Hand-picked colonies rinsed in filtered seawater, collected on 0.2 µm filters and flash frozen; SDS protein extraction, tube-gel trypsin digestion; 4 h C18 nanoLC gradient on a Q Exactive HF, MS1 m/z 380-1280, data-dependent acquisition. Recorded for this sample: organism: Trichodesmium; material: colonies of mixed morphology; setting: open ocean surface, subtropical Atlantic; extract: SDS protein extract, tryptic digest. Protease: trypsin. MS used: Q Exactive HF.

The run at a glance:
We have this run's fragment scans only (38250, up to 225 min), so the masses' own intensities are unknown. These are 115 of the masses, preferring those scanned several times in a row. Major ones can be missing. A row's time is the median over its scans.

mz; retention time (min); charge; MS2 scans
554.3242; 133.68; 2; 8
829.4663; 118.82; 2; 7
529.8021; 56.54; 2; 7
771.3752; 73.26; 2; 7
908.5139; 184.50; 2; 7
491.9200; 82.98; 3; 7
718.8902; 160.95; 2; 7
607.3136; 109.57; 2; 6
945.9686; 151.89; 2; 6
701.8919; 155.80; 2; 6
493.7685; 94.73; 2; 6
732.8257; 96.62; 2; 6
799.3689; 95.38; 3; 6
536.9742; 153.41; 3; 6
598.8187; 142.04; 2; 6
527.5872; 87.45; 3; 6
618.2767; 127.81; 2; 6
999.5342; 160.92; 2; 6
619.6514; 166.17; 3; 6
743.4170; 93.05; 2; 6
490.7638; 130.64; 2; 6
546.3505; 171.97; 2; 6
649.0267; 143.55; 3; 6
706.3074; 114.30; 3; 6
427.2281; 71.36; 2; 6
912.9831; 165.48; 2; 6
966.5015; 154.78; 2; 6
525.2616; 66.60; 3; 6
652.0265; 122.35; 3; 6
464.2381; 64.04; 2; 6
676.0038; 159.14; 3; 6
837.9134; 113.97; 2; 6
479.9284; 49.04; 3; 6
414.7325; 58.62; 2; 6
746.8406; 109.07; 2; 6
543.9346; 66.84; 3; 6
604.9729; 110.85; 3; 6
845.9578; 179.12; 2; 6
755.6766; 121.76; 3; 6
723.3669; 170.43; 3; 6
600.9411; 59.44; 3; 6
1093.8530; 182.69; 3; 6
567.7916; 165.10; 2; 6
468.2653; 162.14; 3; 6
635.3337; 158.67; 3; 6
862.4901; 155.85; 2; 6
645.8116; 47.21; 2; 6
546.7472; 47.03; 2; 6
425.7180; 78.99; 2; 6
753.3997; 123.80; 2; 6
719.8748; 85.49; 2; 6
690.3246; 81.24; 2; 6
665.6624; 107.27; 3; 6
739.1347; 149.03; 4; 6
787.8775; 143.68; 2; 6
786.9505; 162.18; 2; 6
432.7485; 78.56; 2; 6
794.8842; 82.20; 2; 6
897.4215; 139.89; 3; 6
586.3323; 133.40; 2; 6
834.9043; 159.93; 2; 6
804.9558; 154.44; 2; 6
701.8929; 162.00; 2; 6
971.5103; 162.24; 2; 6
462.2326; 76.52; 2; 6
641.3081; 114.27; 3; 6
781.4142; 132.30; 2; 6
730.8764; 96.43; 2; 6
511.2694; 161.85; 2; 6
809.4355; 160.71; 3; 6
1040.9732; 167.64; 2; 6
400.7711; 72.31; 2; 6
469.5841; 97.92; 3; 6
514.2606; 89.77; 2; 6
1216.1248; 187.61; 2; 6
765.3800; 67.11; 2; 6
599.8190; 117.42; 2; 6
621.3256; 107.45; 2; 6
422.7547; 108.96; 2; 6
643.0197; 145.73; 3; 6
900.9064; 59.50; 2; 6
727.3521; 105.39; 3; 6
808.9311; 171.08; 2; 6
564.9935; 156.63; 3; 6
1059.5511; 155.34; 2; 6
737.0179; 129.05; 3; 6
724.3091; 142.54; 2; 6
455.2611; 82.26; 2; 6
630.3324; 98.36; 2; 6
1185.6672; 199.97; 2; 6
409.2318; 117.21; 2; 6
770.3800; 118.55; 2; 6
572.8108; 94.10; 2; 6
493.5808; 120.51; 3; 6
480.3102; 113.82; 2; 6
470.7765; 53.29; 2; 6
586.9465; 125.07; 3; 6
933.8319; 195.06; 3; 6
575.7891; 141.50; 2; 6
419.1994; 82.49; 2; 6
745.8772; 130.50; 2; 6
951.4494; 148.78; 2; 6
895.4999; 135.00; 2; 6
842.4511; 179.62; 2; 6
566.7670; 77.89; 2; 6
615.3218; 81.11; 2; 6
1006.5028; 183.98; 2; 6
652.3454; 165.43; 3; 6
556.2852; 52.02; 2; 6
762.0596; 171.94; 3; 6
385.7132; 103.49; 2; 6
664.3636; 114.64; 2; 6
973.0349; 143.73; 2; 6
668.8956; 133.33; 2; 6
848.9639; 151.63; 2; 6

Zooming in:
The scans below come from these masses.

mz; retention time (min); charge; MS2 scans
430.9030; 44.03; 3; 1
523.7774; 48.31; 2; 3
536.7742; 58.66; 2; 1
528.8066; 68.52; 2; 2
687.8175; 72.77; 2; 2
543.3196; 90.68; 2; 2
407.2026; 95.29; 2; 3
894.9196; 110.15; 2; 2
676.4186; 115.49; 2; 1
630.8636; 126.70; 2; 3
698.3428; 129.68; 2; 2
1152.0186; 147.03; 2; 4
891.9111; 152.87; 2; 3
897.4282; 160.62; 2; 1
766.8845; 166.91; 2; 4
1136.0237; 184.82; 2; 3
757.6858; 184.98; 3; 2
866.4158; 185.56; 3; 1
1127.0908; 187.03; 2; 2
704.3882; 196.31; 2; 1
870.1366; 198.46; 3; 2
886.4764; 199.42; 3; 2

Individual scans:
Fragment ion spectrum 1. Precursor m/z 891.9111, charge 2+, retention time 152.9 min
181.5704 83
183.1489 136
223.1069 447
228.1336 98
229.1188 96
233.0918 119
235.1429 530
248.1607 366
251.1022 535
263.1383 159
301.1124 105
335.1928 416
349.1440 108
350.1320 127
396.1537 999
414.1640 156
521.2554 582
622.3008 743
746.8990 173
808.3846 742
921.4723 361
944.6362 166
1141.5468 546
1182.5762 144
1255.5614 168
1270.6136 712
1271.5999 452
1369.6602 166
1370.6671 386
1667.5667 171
Fragment ions: none made
Peptide candidates: no peptide assigned

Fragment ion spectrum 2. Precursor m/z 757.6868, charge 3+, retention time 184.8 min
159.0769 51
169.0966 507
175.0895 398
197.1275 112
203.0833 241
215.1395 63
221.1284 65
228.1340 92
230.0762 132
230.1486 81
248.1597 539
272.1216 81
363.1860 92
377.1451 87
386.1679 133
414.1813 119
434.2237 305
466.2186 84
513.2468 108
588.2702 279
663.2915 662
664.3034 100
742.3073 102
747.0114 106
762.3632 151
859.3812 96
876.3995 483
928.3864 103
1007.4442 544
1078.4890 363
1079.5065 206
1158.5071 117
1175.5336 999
Fragment ions: y2 248.1597, y3 363.1860, y4 434.2237, y6 663.2915, y7 762.3632, y8 876.3995, y9 1007.4442, y10 1078.4890, y11 1175.5336, y11^2 588.2702, b2 203.0833, y2-H2O 230.1486, y8-NH3 859.3812, y11-NH3 1158.5071, a2 175.0895, internal PA 169.0966, internal LT-H2O 197.1275, internal LT 215.1395, internal ND 230.0762, internal DGV 272.1216, internal FND 377.1451, internal NDGV 386.1679, internal PAMN 414.1813, internal PAMNV 513.2468
Peptide candidates:
- AMFNDGVLTFPAMNVNDADTK 99%

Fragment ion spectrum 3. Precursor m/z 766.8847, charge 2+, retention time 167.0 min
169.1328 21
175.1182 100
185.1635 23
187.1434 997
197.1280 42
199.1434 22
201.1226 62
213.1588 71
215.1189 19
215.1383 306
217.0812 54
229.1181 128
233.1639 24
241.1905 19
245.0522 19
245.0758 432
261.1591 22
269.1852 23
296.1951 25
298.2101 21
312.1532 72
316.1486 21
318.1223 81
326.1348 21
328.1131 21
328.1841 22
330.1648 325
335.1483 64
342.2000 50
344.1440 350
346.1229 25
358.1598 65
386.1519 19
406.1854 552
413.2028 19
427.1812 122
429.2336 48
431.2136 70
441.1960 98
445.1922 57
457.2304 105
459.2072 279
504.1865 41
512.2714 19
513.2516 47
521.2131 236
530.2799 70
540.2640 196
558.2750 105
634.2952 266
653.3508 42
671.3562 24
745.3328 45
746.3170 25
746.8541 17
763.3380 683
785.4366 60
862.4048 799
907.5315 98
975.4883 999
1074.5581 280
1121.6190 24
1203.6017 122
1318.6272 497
Fragment ions: y1 175.1182, y2 335.1483, y3 406.1854, y4 521.2131, y5 634.2952, y6 763.3380, y7 862.4048, y8 975.4883, y9 1074.5581, y10 1203.6017, y11 1318.6272, b2 215.1383, b3 330.1648, b4 459.2072, b5 558.2750, b6 671.3562, y2-NH3 318.1223, y4-NH3 504.1865, y6-H2O 745.3328, y6-NH3 746.3170, b2-H2O 197.1280, b3-H2O 312.1532, b4-H2O 441.1960, b5-H2O 540.2640, b6-H2O 653.3508, a2 187.1434, a4 431.2136, a5 530.2799, internal VL-CO 185.1635, internal ID-CO 201.1226, internal VL 213.1588, internal DE-CO 217.0812, internal ID 229.1181, internal DE 245.0758, internal DEV-H2O 326.1348, internal EVL 342.2000, internal DEV 344.1440, internal IDE 358.1598, internal IDEV 457.2304
Peptide candidates:
- TIDEVLVEIDAC[+57.0215]R 99%

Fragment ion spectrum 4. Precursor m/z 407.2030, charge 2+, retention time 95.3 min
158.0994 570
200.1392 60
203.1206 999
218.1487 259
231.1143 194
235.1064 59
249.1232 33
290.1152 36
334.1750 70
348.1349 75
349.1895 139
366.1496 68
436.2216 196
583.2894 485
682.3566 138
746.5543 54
Fragment ions: y2 218.1487, y3 349.1895, y4 436.2216, y5 583.2894, y6 682.3566, b2 231.1143, y2-H2O 200.1392, a2 203.1206, internal FS 235.1064, internal SMA 290.1152, internal VFS 334.1750, internal FSM-H2O 348.1349, internal FSM 366.1496
Peptide candidates:
- MVFSMAK 99%

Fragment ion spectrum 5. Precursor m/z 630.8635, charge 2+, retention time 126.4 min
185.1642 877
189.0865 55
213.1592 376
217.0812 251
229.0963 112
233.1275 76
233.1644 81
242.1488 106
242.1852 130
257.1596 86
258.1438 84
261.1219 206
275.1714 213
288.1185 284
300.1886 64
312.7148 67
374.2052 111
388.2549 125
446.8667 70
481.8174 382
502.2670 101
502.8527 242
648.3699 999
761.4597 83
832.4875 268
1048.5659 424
Fragment ions: y2 275.1714, y3 388.2549, y5 648.3699, y6 761.4597, y7 832.4875, y9 1048.5659, b2 213.1592, b3 300.1886, y2-H2O 257.1596, y2-NH3 258.1438, a2 185.1642, internal SE-CO 189.0865, internal SE 217.0812, internal PY-CO 233.1275, internal IQ 242.1488, internal PY 261.1219, internal SEA 288.1185, internal LPY 374.2052, internal PYIQ 502.2670
Peptide candidates:
- VLSEALPYIQK 99%

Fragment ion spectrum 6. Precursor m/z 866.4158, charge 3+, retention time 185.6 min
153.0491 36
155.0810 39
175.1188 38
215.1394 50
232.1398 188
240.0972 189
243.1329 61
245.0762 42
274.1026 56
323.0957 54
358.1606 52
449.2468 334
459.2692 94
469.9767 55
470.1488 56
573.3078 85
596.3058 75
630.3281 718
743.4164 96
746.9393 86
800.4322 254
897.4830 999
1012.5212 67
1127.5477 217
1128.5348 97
Fragment ions: y1 175.1188, y2 232.1398, y5 459.2692, y6 573.3078, y7 630.3281, y8 743.4164, y9 800.4322, y10 897.4830, y10^2 449.2468, y11 1012.5212, y12 1127.5477, b3 274.1026, b6-H2O 596.3058, internal PG 155.0810, internal EL-CO 215.1394, internal EL 243.1329, internal DE 245.0762, internal LDE 358.1606
Peptide candidates:
- ESGLNLDELLEQEDDPGLGNGGLGR 90%

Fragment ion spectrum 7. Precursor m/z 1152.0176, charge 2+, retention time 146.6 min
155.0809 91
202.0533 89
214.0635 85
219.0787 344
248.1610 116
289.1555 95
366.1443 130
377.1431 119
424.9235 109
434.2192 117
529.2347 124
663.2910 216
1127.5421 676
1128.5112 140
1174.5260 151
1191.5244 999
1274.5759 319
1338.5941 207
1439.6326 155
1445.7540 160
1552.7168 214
Compared with scan 2, this peptide measures about 31.98 Da heavier. The peaks in common include that scan's y2, y4 and y6.
Fragment ions: y2 248.1610, y4 434.2192, y6 663.2910, y11 1191.5244, y12 1338.5941, y13 1439.6326, y14 1552.7168, b2 219.0787, b3 366.1443, b2-CH4SO 155.0809, internal FND 377.1431
Peptide candidates:
- AM[+15.9949]FNDGVLTFPAM[+15.9949]NVNDADTK 90%

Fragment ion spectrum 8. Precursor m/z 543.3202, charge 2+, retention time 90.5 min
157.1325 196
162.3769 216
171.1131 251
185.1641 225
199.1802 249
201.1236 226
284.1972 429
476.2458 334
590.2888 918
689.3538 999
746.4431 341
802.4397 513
Fragment ions: y5 476.2458, y6 590.2888, y7 689.3538, y8 802.4397, b2 171.1131, b3 284.1972
Peptide candidates:
- GLIIVNTGNGK 99%

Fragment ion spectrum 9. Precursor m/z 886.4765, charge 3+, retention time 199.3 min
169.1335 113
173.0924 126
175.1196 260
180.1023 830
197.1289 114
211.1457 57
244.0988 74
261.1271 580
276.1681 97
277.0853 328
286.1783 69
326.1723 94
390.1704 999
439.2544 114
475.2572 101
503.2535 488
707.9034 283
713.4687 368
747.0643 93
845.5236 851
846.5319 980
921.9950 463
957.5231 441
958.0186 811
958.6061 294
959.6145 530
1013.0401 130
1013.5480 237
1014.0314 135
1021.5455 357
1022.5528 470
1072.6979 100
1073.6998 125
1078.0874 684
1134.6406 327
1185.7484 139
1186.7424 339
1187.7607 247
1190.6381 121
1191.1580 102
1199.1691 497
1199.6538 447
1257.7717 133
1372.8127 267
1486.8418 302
Fragment ions: y1 175.1196, y6 713.4687, y12^2 707.9034, y16^2 921.9950, y17^2 957.5231, y18^2 1021.5455, y19^2 1078.0874, y20^2 1134.6406, b3 390.1704, b4 503.2535, y18-NH3^2 1013.0401, b3-CH4SO 326.1723, b4-CH4SO 439.2544, a4 475.2572, y17^2+i 958.0186, y18-NH3^2+i 1013.5480
Peptide candidates:
- VM[+15.9949]E[+14.0157]LLQAAIEDTVSRED[+14.0157]LAILQR 20%
- VM[+15.9949]E[+14.0157]LLQAAIEDTVSRE[+14.0157]DLAILQR 15%
Positional isomers that this scan does not fully resolve.

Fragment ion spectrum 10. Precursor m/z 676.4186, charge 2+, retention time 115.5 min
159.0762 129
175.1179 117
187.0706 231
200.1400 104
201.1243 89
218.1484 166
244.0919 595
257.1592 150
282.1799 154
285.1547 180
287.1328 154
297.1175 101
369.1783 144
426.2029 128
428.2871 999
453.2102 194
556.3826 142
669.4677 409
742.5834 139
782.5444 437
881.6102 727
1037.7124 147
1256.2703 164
Fragment ions: y2 218.1484, y4 428.2871, y5 556.3826, y6 669.4677, y7 782.5444, y8 881.6102, y10 1037.7124, b2 187.0706, b3 244.0919, y2-H2O 200.1400, y2-NH3 201.1243, b4-H2O 297.1175, b6-H2O 453.2102, a2 159.0762, internal PLA 282.1799, internal GAGV 285.1547
Peptide candidates:
- GEGAGVVLLKPLAK 99%

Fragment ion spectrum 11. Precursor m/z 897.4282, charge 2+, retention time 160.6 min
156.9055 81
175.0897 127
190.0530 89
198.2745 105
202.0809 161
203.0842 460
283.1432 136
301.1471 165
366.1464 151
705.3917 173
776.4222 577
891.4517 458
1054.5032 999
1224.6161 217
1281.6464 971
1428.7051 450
Fragment ions: y6 705.3917, y7 776.4222, y8 891.4517, y9 1054.5032, y11 1224.6161, y12 1281.6464, y13 1428.7051, b2 203.0842, b3 366.1464, a2 175.0897
Peptide candidates:
- AMYFGGLYDATTQTVR 99%

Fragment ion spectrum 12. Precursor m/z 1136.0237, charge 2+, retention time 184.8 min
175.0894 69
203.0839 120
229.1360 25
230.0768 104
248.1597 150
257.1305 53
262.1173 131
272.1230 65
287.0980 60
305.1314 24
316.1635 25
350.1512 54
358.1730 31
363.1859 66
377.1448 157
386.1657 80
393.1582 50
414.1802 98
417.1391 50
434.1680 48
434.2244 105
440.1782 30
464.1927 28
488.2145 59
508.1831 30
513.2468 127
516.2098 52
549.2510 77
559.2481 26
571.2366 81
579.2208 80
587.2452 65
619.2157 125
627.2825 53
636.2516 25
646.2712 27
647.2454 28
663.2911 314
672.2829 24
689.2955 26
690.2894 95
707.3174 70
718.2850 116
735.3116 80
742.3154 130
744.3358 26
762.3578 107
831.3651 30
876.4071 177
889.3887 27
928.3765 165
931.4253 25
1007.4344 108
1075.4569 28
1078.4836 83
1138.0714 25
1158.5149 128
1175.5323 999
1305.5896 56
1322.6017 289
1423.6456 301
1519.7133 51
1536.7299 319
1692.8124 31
Same neutral mass as scan 2, at another charge and at about the same time. Shared peaks include that scan's y3, y4, y6, y7, y8, y9, y10 and y11.
Fragment ions: y2 248.1597, y3 363.1859, y4 434.2244, y5 549.2510, y6 663.2911, y7 762.3578, y8 876.4071, y9 1007.4344, y10 1078.4836, y11 1175.5323, y12 1322.6017, y13 1423.6456, y14 1536.7299, y16 1692.8124, b2 203.0839, b3 350.1512, b4 464.1927, b5 579.2208, b7 735.3116, y6-NH3 646.2712, y11-NH3 1158.5149, y12-NH3 1305.5896, y14-NH3 1519.7133, b6-NH3 619.2157, b7-NH3 718.2850, b8-NH3 831.3651, b9-H2O 931.4253, a2 175.0894, a7 707.3174, internal ND 230.0768, internal FN 262.1173, internal DGV 272.1230, internal NDG 287.0980, internal FPA 316.1635, internal FND 377.1448, internal NDGV 386.1657, internal MFN 393.1582, internal PAMN 414.1802, internal FNDG 434.1680, internal MFND 508.1831, internal PAMNV 513.2468
Peptide candidates:
- AMFNDGVLTFPAMNVNDADTK 99%

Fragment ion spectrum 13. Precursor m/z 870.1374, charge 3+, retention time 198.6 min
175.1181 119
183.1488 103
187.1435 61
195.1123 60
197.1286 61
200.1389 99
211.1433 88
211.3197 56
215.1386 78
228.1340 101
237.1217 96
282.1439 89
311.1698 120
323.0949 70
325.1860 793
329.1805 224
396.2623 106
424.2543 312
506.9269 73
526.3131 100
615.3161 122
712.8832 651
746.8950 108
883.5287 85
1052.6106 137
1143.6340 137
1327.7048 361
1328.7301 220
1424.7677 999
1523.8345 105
Fragment ions: y1 175.1181, y4 526.3131, y7 883.5287, y9 1143.6340, y11 1327.7048, y12 1424.7677, y12^2 712.8832, y13 1523.8345, b2 215.1386, b3 329.1805, b2-H2O 197.1286, b3-H2O 311.1698, b4-H2O 424.2543, a2 187.1435, internal PI-CO 183.1488, internal PP 195.1123, internal NI-CO 200.1389, internal PI 211.1433, internal NI 228.1340, internal PPS 282.1439, internal PIN 325.1860
Peptide candidates:
- ITNIDGFPINVPPSPYMLLTLHR 90%

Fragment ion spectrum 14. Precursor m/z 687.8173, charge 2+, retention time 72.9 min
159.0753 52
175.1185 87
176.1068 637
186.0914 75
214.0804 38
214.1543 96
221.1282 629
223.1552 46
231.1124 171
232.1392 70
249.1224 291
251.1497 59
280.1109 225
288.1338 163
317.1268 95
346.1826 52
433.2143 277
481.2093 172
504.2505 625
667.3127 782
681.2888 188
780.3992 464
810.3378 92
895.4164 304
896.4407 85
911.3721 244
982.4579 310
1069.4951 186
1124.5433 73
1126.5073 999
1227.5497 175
Fragment ions: y1 175.1185, y2 232.1392, y3 346.1826, y4 433.2143, y5 504.2505, y6 667.3127, y7 780.3992, y8 895.4164, y9 982.4579, y10 1069.4951, y11 1126.5073, y12 1227.5497, b2 249.1224, b2-H2O 231.1124, b3-H2O 288.1338, a2 221.1282, internal TG 159.0753
Peptide candidates:
- FTGSSDLYASNGR 99%

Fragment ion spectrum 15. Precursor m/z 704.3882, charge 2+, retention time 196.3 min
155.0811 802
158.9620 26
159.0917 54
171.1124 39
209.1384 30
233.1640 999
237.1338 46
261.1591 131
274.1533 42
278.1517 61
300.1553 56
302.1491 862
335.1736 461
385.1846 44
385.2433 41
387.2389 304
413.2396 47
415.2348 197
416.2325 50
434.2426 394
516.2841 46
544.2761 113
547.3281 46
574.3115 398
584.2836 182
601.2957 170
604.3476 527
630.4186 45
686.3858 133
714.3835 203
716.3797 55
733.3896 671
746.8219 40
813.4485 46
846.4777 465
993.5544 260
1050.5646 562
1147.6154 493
Fragment ions: y2 278.1517, y3 335.1736, y4 434.2426, y5 547.3281, y6 604.3476, y7 733.3896, y8 846.4777, y10 1050.5646, y11 1147.6154, y11^2 574.3115, b2 261.1591, b4 415.2348, y4-H2O 416.2325, a2 233.1640, a4 387.2389, internal PG 155.0811, internal GI 171.1124, internal IEG 300.1553, internal PGF 302.1491, internal IEGI 413.2396, internal PGFIE 544.2761, internal PGFIEG 601.2957
Peptide candidates:
- FIPGFIEGIVGMK 99%

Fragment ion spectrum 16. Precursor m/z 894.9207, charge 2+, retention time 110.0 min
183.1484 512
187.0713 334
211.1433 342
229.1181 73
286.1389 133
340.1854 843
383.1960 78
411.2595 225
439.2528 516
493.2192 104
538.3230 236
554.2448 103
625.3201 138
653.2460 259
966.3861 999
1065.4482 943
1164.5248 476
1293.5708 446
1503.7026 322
Fragment ions: y4 493.2192, y5 653.2460, y8 966.3861, y9 1065.4482, y10 1164.5248, y11 1293.5708, y13 1503.7026, b2 187.0713, b3 286.1389, b4 383.1960, b6 625.3201, internal PI-CO 183.1484, internal PI 211.1433, internal EV 229.1181, internal PIE 340.1854, internal EVPI 439.2528, internal PIEVV 538.3230
Peptide candidates:
- GEVPIEVVANQC[+57.0215]GTC[+57.0215]R 99%

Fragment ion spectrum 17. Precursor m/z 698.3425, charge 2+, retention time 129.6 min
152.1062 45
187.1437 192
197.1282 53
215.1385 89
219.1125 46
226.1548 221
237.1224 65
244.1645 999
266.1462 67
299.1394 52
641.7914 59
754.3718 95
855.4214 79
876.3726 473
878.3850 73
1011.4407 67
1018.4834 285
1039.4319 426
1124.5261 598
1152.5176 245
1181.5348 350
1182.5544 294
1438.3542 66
Fragment ions: y2 244.1645, y6 754.3718, y7 855.4214, y8 1018.4834, y9 1181.5348, y10^2 641.7914, b2 215.1385, b7 876.3726, b8 1039.4319, b9 1152.5176, y2-H2O 226.1548, b2-H2O 197.1282, a2 187.1437, a8 1011.4407, a9 1124.5261
Peptide candidates:
- LTYYTPDYIPK with a sodium ion in place of a proton (+21.982 Da); the site is not settled 90%

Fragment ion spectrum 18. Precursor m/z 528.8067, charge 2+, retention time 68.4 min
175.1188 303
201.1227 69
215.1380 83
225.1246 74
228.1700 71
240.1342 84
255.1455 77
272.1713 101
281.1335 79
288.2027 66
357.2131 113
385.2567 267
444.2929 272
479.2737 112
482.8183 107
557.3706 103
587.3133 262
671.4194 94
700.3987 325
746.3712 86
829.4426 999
Fragment ions: y1 175.1188, y2 272.1713, y3 385.2567, y5 587.3133, y6 700.3987, y7 829.4426, y8^2 479.2737, b2 228.1700, b3 357.2131, y2-NH3 255.1455, internal LS 201.1227
Peptide candidates:
- VKELSDLPR 99%

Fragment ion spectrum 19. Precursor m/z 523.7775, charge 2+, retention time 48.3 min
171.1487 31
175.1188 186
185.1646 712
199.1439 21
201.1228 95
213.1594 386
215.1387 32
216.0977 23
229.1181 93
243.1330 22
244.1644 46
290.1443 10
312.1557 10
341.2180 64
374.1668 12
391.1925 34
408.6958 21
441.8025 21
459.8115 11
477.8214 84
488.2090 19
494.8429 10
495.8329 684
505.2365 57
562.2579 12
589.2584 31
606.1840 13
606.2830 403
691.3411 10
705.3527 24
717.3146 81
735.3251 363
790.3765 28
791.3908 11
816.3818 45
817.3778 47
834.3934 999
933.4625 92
Fragment ions: y1 175.1188, y2 290.1443, y3 391.1925, y4 505.2365, y5 606.2830, y6 735.3251, y7 834.3934, y8 933.4625, b2 213.1594, y3-NH3 374.1668, y4-NH3 488.2090, y5-NH3 589.2584, y6-H2O 717.3146, y7-H2O 816.3818, y7-H2O^2 408.6958, a2 185.1646, internal VV-CO 171.1487, internal VV 199.1439, internal VE-CO 201.1228, internal TN 216.0977, internal VE 229.1181, y7-H2O+i 817.3778
Peptide candidates:
- LVVETNTDR 99%

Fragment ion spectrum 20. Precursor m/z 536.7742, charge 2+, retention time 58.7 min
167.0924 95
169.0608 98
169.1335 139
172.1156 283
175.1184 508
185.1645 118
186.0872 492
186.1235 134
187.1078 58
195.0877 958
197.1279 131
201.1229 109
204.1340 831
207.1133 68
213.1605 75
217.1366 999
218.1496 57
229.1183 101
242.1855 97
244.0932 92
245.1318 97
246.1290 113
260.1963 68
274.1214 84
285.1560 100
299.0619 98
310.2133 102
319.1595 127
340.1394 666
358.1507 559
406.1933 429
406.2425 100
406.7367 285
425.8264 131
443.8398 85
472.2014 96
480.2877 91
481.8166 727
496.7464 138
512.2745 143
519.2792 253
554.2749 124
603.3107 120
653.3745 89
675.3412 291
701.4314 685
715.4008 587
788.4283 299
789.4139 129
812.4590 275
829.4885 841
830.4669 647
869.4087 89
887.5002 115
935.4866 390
Fragment ions: y2 204.1340, y3 319.1595, y4 406.1933, y5 519.2792, y7 715.4008, y9 935.4866, b2 195.0877, b3 358.1507, b5 554.2749, b8 869.4087, y2-H2O 186.1235, y2-NH3 187.1078, b3-H2O 340.1394, a2 167.0924, internal PVL 310.2133, internal PVLSD 512.2745
Peptide candidates:
- HGYPVLSDGK 99%

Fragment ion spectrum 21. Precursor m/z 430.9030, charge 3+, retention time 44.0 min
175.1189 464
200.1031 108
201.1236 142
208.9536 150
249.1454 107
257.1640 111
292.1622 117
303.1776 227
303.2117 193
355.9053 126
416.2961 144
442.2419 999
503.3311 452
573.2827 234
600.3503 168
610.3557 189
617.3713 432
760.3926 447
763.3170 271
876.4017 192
Fragment ions: y1 175.1189, y2 303.2117, y3 416.2961, y4 503.3311, y5 617.3713, b4 442.2419, b5 573.2827, y5-NH3 600.3503, internal SL 201.1236
Peptide candidates:
- IRGDMTNSLKR 99%

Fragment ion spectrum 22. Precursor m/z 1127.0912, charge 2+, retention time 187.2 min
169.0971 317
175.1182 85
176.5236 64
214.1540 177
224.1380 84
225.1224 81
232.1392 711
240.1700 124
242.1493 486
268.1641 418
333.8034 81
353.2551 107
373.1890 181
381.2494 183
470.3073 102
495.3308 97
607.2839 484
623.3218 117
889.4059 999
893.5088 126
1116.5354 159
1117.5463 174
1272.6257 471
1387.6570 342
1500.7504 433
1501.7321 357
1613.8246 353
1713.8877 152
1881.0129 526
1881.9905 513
Fragment ions: y1 175.1182, y2 232.1392, y5 607.2839, y8 889.4059, y10 1116.5354, y12 1272.6257, y13 1387.6570, y14 1500.7504, y15 1613.8246, b2 242.1493, b3 373.1890, b2-H2O 224.1380, b2-NH3 225.1224, b6-NH3 623.3218, a2 214.1540, internal PA 169.0971, internal PAV 268.1641, internal PAVI 381.2494, y10+i 1117.5463
Peptide candidates:
- QLMPAVILN[+0.9840]GVQVPANPYDGR 99%

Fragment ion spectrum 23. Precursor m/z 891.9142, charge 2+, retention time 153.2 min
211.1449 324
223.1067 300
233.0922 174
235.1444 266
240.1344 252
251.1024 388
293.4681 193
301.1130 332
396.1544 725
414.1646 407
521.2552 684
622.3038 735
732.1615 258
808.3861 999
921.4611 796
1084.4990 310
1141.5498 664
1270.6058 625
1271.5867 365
Fragment ions: none made
Peptide candidates: unknown

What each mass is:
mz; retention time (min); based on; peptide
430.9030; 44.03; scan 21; IRGDMTNSLKR
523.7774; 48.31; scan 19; LVVETNTDR
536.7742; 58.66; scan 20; HGYPVLSDGK
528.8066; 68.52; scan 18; VKELSDLPR
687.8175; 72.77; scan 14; FTGSSDLYASNGR
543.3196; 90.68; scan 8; GLIIVNTGNGK
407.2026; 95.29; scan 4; MVFSMAK
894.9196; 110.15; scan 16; GEVPIEVVANQC[+57.0215]GTC[+57.0215]R
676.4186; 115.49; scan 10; GEGAGVVLLKPLAK
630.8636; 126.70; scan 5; VLSEALPYIQK
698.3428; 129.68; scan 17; LTYYTPDYIPK + a sodium ion in place of a proton (+21.982 Da) (site open)
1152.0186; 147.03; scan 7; AM[+15.9949]FNDGVLTFPAM[+15.9949]NVNDADTK
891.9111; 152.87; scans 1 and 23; unassigned
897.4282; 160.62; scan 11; AMYFGGLYDATTQTVR
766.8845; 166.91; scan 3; TIDEVLVEIDAC[+57.0215]R
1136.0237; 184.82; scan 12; AMFNDGVLTFPAMNVNDADTK
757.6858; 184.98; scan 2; AMFNDGVLTFPAMNVNDADTK
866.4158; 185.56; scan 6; ESGLNLDELLEQEDDPGLGNGGLGR
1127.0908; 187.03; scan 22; QLMPAVILN[+0.9840]GVQVPANPYDGR
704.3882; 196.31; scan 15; FIPGFIEGIVGMK
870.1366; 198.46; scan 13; ITNIDGFPINVPPSPYMLLTLHR
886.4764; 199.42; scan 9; VM[+15.9949]E[+14.0157]LLQAAIEDTVSRED[+14.0157]LAILQR (only a guess)